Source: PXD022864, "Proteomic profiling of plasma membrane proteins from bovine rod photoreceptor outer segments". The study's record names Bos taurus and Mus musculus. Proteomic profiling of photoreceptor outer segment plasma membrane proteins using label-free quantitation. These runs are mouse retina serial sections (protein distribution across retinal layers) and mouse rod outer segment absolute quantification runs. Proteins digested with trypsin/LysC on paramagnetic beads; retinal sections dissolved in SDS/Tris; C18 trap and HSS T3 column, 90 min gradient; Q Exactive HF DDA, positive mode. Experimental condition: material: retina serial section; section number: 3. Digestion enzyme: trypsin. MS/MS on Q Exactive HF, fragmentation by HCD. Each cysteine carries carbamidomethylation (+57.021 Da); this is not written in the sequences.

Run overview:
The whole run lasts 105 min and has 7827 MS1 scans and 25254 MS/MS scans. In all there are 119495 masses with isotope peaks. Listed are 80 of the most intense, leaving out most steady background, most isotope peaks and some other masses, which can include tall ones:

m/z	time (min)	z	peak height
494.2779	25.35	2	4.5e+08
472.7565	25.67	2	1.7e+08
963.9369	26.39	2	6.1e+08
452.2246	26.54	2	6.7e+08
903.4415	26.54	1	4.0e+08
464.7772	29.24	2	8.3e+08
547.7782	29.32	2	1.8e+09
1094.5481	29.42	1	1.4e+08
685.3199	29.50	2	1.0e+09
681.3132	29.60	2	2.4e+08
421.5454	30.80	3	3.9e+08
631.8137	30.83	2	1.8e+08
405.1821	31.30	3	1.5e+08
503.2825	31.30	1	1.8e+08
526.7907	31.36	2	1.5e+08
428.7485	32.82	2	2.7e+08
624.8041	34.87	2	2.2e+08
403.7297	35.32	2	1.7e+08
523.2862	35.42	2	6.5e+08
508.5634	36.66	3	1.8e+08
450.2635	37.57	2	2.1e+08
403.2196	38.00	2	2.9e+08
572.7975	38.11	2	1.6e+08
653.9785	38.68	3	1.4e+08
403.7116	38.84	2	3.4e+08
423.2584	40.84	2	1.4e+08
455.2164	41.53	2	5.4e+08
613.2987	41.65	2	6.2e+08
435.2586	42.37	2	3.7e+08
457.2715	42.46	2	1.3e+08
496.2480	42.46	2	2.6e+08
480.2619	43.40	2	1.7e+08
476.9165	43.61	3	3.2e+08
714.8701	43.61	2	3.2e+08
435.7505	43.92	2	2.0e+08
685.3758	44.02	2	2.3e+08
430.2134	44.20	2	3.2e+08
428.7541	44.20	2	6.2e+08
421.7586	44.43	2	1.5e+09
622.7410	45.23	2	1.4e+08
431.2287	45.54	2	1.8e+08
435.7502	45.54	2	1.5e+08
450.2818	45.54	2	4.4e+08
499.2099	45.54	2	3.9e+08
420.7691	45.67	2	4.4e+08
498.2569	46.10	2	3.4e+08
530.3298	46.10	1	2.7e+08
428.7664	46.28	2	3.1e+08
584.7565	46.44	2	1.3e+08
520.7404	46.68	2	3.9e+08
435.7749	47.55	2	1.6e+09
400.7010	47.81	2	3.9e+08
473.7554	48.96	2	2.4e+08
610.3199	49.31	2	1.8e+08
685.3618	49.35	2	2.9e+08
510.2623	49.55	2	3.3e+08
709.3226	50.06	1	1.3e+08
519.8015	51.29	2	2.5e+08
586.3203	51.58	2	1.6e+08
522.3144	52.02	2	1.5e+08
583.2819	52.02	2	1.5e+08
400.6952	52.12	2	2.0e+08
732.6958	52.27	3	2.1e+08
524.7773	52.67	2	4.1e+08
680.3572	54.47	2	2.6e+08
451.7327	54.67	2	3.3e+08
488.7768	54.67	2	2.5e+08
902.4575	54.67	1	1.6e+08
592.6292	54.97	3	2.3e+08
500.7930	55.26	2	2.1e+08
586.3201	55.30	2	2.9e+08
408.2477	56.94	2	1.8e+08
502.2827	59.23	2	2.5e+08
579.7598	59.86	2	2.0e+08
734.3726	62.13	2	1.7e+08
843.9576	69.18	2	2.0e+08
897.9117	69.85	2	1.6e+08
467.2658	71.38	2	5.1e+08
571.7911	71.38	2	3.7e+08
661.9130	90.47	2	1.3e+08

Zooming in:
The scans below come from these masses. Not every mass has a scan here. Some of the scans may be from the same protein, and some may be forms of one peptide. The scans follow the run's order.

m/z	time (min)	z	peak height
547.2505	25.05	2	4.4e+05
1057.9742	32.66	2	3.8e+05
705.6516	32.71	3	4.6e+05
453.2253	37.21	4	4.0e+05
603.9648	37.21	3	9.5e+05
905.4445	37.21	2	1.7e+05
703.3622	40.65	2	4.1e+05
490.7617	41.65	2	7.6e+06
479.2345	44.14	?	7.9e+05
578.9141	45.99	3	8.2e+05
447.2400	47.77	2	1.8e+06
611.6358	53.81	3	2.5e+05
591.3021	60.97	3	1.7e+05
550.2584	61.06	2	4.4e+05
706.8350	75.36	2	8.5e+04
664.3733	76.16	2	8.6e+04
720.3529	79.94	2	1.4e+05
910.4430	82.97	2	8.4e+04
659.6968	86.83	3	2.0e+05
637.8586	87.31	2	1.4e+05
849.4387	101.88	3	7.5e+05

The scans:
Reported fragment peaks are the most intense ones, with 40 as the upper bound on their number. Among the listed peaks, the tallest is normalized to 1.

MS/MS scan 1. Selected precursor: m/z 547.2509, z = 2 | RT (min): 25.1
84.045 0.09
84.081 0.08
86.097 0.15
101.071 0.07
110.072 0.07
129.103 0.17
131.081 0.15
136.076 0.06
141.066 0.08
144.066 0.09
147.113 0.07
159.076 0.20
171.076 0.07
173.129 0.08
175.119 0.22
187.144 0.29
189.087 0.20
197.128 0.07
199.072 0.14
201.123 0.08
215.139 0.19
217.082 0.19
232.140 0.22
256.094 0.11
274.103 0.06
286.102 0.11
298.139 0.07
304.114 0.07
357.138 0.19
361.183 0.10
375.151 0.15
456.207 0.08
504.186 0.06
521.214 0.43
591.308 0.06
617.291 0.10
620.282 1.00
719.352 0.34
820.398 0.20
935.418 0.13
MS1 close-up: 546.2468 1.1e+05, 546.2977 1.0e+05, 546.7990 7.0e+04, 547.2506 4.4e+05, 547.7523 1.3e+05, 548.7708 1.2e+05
Fragment assignments: 620.282 (y5+), 521.214 (y4+), 719.352 (y6+), 175.119 (y1+), 232.140 (y2+), 159.076 (b2+), 189.087 (int(DT-CO)), 820.398 (y7+), 217.082 (int(DT)), 357.138 (b4-H2O+), 131.081 (a2+), 375.151 (b4+), 199.072 (int(DT-H2O)), 935.418 (y8+), 256.094 (b3-H2O+), 286.102 (int(SDT-H2O)), 361.183 (y3+), 84.045 (immonium E-H2O), 201.123 (int(TV)), 456.207 (b5-H2O+), 173.129 (int(TV-CO)), 141.066 (b2-H2O+), 304.114 (int(SDT)), 504.186 (y4-NH3+), 274.103 (b3+)
Top hit: ASDTVVCEGR (99%)
Protein: Membrane-associated phosphatidylinositol transfer protein 1 (Pitpnm1, O35954)

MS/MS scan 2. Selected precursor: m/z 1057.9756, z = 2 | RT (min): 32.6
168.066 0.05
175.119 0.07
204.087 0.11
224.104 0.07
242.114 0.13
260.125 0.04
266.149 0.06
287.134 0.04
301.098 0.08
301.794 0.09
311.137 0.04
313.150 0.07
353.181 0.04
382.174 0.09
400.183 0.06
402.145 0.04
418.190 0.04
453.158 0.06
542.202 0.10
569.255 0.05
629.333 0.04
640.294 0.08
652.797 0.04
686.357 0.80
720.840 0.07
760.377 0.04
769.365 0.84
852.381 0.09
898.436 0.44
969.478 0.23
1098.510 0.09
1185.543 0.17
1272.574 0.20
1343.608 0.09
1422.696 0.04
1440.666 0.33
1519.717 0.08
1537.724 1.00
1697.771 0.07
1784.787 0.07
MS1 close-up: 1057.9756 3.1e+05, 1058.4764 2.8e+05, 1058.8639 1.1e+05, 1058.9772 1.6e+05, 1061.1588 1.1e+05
Fragment assignments: 1537.724 (y16+), 769.365 (y16++), 686.357 (y7+), 898.436 (y9+), 1440.666 (y15+), 969.478 (y10+), 1272.574 (y13+), 1185.543 (y12+), 242.114 (b3-H2O+), 1343.608 (y14+), 1098.510 (y11+), 1519.717 (y16-H2O+), 313.150 (b4-H2O+), 175.119 (y1+), 720.840 (y15++), 1697.771 (y17+), 1784.787 (y18+), 400.183 (b5-H2O+), 266.149 (int(PPA)), 569.255 (int(PPASSE)), 353.181 (int(PPAS)), 418.190 (b5+), 260.125 (b3+), 629.333 (y6+), 287.134 (int(TNA))
Top hit: ASTASCPPASSEAPDGPTNAAR (99%)
Protein: Membrane-associated phosphatidylinositol transfer protein 1 (Pitpnm1, O35954)

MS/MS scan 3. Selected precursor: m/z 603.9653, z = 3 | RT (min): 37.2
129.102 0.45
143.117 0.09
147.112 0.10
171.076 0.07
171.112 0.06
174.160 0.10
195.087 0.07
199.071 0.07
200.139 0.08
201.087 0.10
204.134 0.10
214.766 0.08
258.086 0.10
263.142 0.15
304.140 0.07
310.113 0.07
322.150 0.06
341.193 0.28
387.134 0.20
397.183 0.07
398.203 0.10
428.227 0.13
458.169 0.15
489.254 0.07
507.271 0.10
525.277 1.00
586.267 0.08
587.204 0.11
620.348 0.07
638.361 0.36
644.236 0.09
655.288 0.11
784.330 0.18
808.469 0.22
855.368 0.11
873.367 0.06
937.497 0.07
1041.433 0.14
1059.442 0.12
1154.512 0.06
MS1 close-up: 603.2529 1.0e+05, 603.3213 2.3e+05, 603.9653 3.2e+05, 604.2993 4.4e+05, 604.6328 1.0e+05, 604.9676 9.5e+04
Fragment assignments: 525.277 (y5+), 129.102 (y1-H2O+), 638.361 (y6+), 341.193 (y3+), 808.469 (y8+), 387.134 (int(PCE)), 784.330 (b7-H2O+), 458.169 (int(PCEA)), 263.142 (y5++), 1041.433 (b10-H2O+), 428.227 (y4+), 1059.442 (b10+), 855.368 (b8-H2O+), 655.288 (b6-H2O+), 147.112 (y1+), 507.271 (y5-H2O+), 201.087 (int(EA)), 204.134 (y2+), 398.203 (b4-H2O+), 143.117 (int(GI-CO)), 644.236 (int(PCEAEG)), 200.139 (int(AK)), 199.071 (b2-H2O+), 195.087 (int(HG)), 304.140 (int(PSH-H2O)), 620.348 (y6-H2O+), 1154.512 (b11-H2O+), 171.112 (int(GI)), 873.367 (b8+), 322.150 (int(PSH))
Top hit: ESAKPCEAEGILPSHGK (99%)
Protein: NADH:ubiquinone oxidoreductase core subunit V3 (Ndufv3, Q3U422)

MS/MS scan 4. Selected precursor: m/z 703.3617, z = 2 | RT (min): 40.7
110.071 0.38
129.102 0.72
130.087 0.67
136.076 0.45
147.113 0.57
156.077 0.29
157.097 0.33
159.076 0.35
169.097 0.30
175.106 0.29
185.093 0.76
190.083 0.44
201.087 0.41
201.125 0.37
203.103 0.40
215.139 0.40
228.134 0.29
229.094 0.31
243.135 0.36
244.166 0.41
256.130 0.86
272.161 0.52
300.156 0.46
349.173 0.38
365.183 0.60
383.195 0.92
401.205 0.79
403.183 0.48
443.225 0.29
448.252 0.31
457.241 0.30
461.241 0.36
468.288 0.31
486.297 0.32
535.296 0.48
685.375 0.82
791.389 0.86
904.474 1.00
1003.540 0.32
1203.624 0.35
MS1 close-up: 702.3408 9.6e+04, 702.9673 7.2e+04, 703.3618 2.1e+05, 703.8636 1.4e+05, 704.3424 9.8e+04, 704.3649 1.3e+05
Fragment assignments: 904.474 (y8+), 256.130 (b3-H2O+), 791.389 (y7+), 401.205 (int(TAEV)), 185.093 (b2-H2O+), 129.102 (y1-H2O+), 130.087 (y1-NH3+), 147.113 (y1+), 403.183 (b4+), 300.156 (int(AEV)), 203.103 (b2+), 349.173 (y3+), 1203.624 (y11+), 1003.540 (y9+), 457.241 (int(ISQQ)), 443.225 (int(SQQV)), 175.106 (a2+)
Top hit: TTAEVISQQVSDK (99%)
Protein: NADP-dependent malic enzyme (Me1, P06801)

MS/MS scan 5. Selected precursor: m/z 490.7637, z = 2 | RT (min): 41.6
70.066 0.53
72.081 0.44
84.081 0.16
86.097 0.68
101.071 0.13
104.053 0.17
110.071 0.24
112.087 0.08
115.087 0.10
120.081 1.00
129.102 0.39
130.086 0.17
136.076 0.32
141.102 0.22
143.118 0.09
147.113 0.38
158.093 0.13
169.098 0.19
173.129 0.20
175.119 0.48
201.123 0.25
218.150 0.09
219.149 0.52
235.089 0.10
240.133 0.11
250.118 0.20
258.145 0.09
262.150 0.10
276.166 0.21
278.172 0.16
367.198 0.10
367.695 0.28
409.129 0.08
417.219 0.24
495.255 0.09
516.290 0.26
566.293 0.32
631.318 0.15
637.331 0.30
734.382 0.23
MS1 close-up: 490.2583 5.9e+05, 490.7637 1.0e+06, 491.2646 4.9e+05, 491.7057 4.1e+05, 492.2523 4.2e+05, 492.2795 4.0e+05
Fragment assignments: 120.081 (immonium F), 70.066 (immonium P), 219.149 (a2+), 72.081 (immonium V), 129.102 (y1-H2O+), 147.113 (y1+), 136.076 (immonium Y), 566.293 (y6+), 637.331 (y7+), 367.695 (y8++), 734.382 (y8+), 141.102 (int(PA-CO)), 169.098 (int(PA)), 130.086 (y1-NH3+), 84.081 (immonium K-NH3), 240.133 (int(PAA)), 367.198 (y3+), 495.255 (y5+)
Top hit: VFPAAGAGYK (99%)
Protein: Inositol polyphosphate 1-phosphatase (Inpp1, P49442)

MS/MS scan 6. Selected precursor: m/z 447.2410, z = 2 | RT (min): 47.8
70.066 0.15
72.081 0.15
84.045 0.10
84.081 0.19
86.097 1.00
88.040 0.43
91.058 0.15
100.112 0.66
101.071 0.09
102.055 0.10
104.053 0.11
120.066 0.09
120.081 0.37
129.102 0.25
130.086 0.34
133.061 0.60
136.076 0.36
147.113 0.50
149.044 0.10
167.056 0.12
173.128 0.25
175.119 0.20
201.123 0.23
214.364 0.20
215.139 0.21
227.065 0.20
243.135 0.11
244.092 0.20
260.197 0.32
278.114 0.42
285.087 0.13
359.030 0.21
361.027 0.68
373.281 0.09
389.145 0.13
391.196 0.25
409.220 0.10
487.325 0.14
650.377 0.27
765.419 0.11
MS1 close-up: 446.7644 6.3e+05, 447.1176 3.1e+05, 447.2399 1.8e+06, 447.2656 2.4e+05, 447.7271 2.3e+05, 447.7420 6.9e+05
Fragment assignments: 86.097 (immonium L/I), 147.113 (y1+), 88.040 (a1+), 136.076 (immonium Y), 130.086 (y1-NH3+), 260.197 (y2+), 391.196 (int(YNL)), 129.102 (y1-H2O+), 244.092 (b2+), 227.065 (b2-NH3+), 84.081 (immonium K-NH3), 487.325 (y4+), 389.145 (b3-H2O+), 84.045 (immonium Q-NH3), 373.281 (y3+), 101.071 (immonium Q)
Top hit: DQYNLLK (95%)
Protein: General vesicular transport factor p115 (Uso1, Q9Z1Z0)

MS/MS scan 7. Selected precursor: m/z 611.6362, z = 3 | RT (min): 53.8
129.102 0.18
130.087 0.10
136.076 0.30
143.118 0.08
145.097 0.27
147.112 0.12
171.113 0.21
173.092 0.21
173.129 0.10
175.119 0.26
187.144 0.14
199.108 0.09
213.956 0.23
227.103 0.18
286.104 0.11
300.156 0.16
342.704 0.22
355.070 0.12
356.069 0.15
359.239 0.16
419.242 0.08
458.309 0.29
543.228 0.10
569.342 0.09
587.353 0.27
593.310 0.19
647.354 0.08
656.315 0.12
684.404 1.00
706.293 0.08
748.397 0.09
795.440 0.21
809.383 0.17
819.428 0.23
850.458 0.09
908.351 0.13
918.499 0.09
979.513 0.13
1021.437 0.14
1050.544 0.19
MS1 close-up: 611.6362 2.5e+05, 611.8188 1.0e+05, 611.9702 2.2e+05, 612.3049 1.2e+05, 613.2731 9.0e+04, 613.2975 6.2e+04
Fragment assignments: 684.404 (y6+), 136.076 (immonium Y), 458.309 (y4+), 587.353 (y5+), 175.119 (y1+), 342.704 (y6++), 795.440 (y7-NH3+), 171.113 (b2+), 227.103 (int(PE)), 359.239 (y3+), 300.156 (int(EVA)), 1021.437 (b9+), 656.315 (b6+), 199.108 (int(PE-CO)), 569.342 (y5-H2O+), 143.118 (a2+)
Top hit: IGSNHFYSDQPEVALR (99%)
Protein: Tetratricopeptide repeat protein 8 (Ttc8, Q8VD72)

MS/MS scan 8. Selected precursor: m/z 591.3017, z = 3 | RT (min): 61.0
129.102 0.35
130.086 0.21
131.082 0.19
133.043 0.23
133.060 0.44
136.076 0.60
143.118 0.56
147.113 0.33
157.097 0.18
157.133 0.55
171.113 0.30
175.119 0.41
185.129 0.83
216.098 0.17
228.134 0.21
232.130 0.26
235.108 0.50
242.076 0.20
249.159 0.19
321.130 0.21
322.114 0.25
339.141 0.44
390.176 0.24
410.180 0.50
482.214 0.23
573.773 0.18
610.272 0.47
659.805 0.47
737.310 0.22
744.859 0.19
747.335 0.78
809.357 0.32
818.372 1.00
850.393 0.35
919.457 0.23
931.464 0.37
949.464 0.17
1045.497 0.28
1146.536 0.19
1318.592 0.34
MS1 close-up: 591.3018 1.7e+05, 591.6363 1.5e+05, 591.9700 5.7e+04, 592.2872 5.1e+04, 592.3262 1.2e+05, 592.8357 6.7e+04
Fragment assignments: 818.372 (y6+), 185.129 (b2+), 747.335 (y5+), 143.118 (int(AV-CO)), 157.133 (a2+), 610.272 (y4+), 659.805 (y11++), 175.119 (y1+), 931.464 (y7+), 129.102 (int(VG-CO)), 1318.592 (y11+), 171.113 (int(AV)), 1045.497 (y8+), 482.214 (y3+), 133.043 (immonium C(cam)), 228.134 (int(NL)), 744.859 (y13++), 1146.536 (y9+), 573.773 (y9++), 157.097 (int(VG)), 216.098 (int(TN))
Top hit: IAVGIGDTNLAHQCFR (99%)
Protein: Tetratricopeptide repeat protein 8 (Ttc8, Q8VD72)

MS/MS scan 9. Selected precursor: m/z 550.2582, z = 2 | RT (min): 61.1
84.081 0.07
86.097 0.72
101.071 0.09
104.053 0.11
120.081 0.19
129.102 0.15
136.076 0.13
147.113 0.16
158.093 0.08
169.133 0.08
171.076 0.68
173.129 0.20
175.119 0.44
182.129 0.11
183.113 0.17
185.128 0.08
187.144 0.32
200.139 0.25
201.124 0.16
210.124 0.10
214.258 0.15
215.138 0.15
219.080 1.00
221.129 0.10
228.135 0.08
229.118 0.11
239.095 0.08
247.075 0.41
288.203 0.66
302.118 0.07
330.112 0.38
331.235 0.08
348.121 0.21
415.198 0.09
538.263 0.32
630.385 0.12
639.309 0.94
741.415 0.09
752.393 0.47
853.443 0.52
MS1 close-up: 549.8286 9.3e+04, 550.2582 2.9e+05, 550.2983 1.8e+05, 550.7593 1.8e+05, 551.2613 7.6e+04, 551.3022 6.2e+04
Fragment assignments: 219.080 (a2+), 639.309 (y5+), 86.097 (immonium L/I), 853.443 (y7+), 752.393 (y6+), 175.119 (y1+), 247.075 (b2+), 330.112 (b3-H2O+), 538.263 (y4+), 187.144 (int(TL-CO)), 348.121 (b3+), 120.081 (immonium F), 215.138 (int(TL)), 104.053 (immonium M), 158.093 (y1-NH3+)
Top hit: DMTLTSFER (99%)
Protein: Tetratricopeptide repeat protein 8 (Ttc8, Q8VD72)

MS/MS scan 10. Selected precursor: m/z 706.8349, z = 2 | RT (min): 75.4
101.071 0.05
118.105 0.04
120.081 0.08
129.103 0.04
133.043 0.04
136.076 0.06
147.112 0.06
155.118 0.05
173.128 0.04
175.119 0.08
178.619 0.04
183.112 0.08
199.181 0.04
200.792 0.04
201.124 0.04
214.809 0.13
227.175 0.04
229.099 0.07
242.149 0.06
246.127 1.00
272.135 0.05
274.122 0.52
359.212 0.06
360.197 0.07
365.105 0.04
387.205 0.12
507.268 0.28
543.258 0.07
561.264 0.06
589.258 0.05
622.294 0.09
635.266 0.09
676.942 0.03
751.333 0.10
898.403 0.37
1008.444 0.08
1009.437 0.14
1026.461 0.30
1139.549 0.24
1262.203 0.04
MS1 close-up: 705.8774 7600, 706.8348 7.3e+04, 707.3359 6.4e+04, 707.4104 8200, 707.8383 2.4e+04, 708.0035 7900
Fragment assignments: 246.127 (a2+), 274.122 (b2+), 898.403 (y7+), 1026.461 (y8+), 507.268 (y4+), 1139.549 (y9+), 1009.437 (y8-NH3+), 387.205 (b3+), 751.333 (y6+), 622.294 (y5+), 175.119 (y1+), 120.081 (immonium F), 1008.444 (y8-H2O+), 360.197 (y3+), 561.264 (y9-H2O++), 359.212 (a3+), 242.149 (int(IQ)), 272.135 (y2-NH3+), 101.071 (immonium Q), 133.043 (a1+), 199.181 (int(LI-CO)), 227.175 (int(LI))
Top hit: CLIQFEDFANR (99%)
Protein: NADP-dependent malic enzyme (Me1, P06801)

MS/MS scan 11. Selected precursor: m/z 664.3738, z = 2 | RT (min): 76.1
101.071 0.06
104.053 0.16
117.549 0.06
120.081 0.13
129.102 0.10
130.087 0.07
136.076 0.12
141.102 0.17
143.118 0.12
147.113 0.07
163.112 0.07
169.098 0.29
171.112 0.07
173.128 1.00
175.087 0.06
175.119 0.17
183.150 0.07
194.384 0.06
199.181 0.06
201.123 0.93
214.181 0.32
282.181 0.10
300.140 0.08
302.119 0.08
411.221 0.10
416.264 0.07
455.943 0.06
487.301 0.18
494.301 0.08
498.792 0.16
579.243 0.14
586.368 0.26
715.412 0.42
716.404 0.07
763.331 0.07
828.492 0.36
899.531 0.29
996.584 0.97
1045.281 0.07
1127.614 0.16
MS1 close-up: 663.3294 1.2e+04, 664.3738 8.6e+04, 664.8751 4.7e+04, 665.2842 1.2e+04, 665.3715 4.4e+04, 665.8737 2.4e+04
Fragment assignments: 173.128 (a2+), 996.584 (y9+), 201.123 (b2+), 715.412 (y6+), 828.492 (y7+), 169.098 (int(PA)), 899.531 (y8+), 586.368 (y5+), 487.301 (y4+), 175.119 (y1+), 141.102 (int(PA-CO)), 1127.614 (y10+), 498.792 (y9++), 104.053 (immonium M), 143.118 (int(VA-CO)), 282.181 (int(PAL)), 411.221 (int(PALE)), 300.140 (int(MPA)), 171.112 (int(VA)), 416.264 (y3+), 101.071 (immonium Q)
Top hit: TVMPALEVAQLR (99%)
Protein: Membrane-associated phosphatidylinositol transfer protein 1 (Pitpnm1, O35954)

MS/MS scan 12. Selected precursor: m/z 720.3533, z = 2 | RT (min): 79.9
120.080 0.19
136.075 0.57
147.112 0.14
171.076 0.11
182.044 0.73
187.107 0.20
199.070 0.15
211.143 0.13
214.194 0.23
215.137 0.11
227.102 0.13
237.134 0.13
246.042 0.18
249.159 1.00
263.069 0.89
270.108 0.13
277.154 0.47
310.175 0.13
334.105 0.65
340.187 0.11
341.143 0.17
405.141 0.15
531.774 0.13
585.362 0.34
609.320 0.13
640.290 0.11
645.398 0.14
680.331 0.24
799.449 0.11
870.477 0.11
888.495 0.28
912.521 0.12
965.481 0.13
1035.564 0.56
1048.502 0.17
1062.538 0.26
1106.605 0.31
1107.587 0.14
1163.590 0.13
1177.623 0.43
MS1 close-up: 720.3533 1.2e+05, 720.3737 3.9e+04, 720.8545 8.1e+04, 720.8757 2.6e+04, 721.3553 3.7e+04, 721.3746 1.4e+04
Fragment assignments: 263.069 (b2+), 334.105 (b3+), 1035.564 (y8+), 1177.623 (y10+), 1106.605 (y9+), 888.495 (y7+), 120.080 (immonium F), 341.143 (b4-CH4SO+), 199.070 (b2-CH4SO+), 405.141 (b4+), 645.398 (y5+), 270.108 (b3-CH4SO+), 870.477 (y7-H2O+)
Top hit: DM(ox)AAFNERPIIF (80%)
Protein: NADP-dependent malic enzyme (Me1, P06801), if the peptide is right

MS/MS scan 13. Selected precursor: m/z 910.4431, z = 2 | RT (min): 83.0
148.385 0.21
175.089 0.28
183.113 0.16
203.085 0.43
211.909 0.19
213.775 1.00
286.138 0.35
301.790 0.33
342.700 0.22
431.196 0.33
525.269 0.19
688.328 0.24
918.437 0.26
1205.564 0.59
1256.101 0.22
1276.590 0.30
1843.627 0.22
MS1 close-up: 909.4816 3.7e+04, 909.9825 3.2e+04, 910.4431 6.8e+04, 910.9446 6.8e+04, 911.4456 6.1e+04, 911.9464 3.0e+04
Fragment assignments: 1205.564 (y10+), 203.085 (b2+), 431.196 (b4+), 1276.590 (y11+), 175.089 (a2+), 918.437 (y7+), 688.328 (y5+), 525.269 (y4+)
Top hit: MALDLASLSTEYSQYK (90%)
Protein: Tetratricopeptide repeat protein 8 (Ttc8, Q8VD72)

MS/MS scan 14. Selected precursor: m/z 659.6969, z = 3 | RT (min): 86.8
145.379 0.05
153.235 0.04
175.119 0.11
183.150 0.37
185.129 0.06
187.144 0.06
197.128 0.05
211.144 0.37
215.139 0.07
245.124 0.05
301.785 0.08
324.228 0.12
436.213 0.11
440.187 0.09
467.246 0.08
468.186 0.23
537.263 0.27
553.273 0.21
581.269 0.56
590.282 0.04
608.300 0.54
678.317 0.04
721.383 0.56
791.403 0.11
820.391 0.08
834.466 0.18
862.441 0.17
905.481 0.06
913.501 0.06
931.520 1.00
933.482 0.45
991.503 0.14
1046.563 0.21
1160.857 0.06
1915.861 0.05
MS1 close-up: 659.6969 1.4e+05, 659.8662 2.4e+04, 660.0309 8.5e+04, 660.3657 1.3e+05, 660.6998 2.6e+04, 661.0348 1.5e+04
Fragment assignments: 931.520 (y9+), 581.269 (b5+), 721.383 (y7+), 608.300 (y6+), 933.482 (b9+), 211.144 (int(IP)), 183.150 (int(IP-CO)), 537.263 (y5+), 468.186 (b4+), 1046.563 (b10+), 553.273 (a5+), 834.466 (y8+), 862.441 (b8+), 324.228 (int(IPL)), 791.403 (b7+), 175.119 (y1+), 436.213 (y4+), 440.187 (a4+), 467.246 (b9++), 185.129 (int(LA)), 905.481 (a9+), 913.501 (y9-H2O+), 245.124 (y2-NH3+), 678.317 (b6+), 590.282 (y6-H2O+)
Top hit: SQDHIPLAALPLLATSSSR (99%)
Protein: Membrane-associated phosphatidylinositol transfer protein 1 (Pitpnm1, O35954)

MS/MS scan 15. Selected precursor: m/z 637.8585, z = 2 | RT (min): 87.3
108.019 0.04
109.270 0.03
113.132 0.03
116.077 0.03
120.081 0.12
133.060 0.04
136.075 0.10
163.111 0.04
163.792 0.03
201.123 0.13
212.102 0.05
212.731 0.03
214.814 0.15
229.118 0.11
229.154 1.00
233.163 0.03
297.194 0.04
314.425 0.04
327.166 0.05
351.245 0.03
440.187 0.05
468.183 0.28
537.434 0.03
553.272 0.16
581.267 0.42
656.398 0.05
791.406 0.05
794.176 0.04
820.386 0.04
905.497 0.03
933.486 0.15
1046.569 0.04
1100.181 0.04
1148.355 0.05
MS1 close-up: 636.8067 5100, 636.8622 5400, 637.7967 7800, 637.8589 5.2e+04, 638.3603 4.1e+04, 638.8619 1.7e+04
Relative to scan 14, this peptide measures about 702.37 Da lighter. The peaks in common include that scan's b4+, b5+, b7+, b9+ and b10+. Shifted by that mass: that scan's y9+ to 229.154 (y2+ here).
Fragment assignments: 229.154 (y2+), 581.267 (b5+), 468.183 (b4+), 553.272 (a5+), 933.486 (b9+), 440.187 (a4+), 791.406 (b7+), 1046.569 (b10+)
Top hit: SQDHIPLAALPL (75%)
Protein: Membrane-associated phosphatidylinositol transfer protein 1 (Pitpnm1, O35954) (or a close relative), if the peptide is right

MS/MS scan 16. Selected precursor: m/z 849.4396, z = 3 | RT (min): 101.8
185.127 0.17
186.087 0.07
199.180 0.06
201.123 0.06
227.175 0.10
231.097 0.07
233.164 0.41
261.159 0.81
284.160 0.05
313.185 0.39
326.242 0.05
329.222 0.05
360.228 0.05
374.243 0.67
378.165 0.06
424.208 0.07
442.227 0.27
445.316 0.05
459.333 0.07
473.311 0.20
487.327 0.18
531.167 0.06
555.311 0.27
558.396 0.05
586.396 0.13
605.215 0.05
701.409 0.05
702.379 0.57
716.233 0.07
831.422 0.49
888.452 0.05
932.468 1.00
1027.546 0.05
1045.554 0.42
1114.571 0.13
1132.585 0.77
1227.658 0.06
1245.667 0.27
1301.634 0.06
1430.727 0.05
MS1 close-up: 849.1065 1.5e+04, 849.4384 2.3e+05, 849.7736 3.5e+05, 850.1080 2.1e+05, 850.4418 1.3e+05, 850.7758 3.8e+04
Fragment assignments: 932.468 (y8+), 261.159 (b2+), 1132.585 (y10+), 374.243 (b3+), 702.379 (y6+), 831.422 (y7+), 1045.554 (y9+), 233.164 (a2+), 313.185 (y3+), 555.311 (y5+), 442.227 (y4+), 1245.667 (y11+), 473.311 (int(FLLV)), 487.327 (b4+), 185.127 (y1+), 586.396 (b5+), 1114.571 (y10-H2O+), 227.175 (int(LL)), 186.087 (int(GQ)), 231.097 (int(TE)), 459.333 (a4+), 378.165 (int(TEF)), 1301.634 (b12+), 1227.658 (y11-H2O+), 199.180 (int(LL-CO)), 201.123 (int(LS)), 326.242 (int(LLV)), 1027.546 (y9-H2O+)
Top hit: IFLLVDENGDGQLSLTEFIEGAR(+10) (99%)
Protein: Guanylyl cyclase-activating protein 2 (Guca1b, Q8VBV8)

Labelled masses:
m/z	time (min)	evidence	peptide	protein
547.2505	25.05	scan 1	ASDTVVCEGR	Pitpnm1
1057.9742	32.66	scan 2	ASTASCPPASSEAPDGPTNAAR	Pitpnm1
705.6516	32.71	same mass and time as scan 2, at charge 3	ASTASCPPASSEAPDGPTNAAR	Pitpnm1
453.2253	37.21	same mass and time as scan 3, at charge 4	ESAKPCEAEGILPSHGK	Ndufv3
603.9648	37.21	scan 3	ESAKPCEAEGILPSHGK	Ndufv3
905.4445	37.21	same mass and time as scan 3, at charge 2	ESAKPCEAEGILPSHGK	Ndufv3
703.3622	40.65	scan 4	TTAEVISQQVSDK	Me1
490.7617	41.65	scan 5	VFPAAGAGYK	Inpp1
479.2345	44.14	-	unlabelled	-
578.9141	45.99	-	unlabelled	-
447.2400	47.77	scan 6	DQYNLLK	Uso1
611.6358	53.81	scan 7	IGSNHFYSDQPEVALR	Ttc8
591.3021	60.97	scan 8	IAVGIGDTNLAHQCFR	Ttc8
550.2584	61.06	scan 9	DMTLTSFER	Ttc8
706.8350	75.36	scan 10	CLIQFEDFANR	Me1
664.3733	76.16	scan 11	TVMPALEVAQLR	Pitpnm1
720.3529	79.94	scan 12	DM(ox)AAFNERPIIF (uncertain)	Me1, if the peptide is right
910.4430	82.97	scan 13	MALDLASLSTEYSQYK	Ttc8
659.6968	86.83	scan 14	SQDHIPLAALPLLATSSSR	Pitpnm1
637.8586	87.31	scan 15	SQDHIPLAALPL (uncertain)	Pitpnm1 (or a close relative), if the peptide is right
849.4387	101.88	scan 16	IFLLVDENGDGQLSLTEFIEGAR(+10)	Guca1b

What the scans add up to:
- Scans 1, 2, 11 and 14: 4 peptides of Membrane-associated phosphatidylinositol transfer protein 1 (Pitpnm1, O35954). These scans cover residues 509-527, 663-684, 708-719 and 921-930 of its 1243 residues. Scan 15 may belong here too.
- Scans 4 and 10: 2 peptides of NADP-dependent malic enzyme (Me1, P06801). These scans cover residues 240-250 and 480-492 of its 572 residues. Scan 12 may belong here too.
- Scans 7, 8, 9 and 13: 4 peptides of Tetratricopeptide repeat protein 8 (Ttc8, Q8VD72). These scans cover residues 208-223, 332-347, 377-385 and 406-421 of its 515 residues.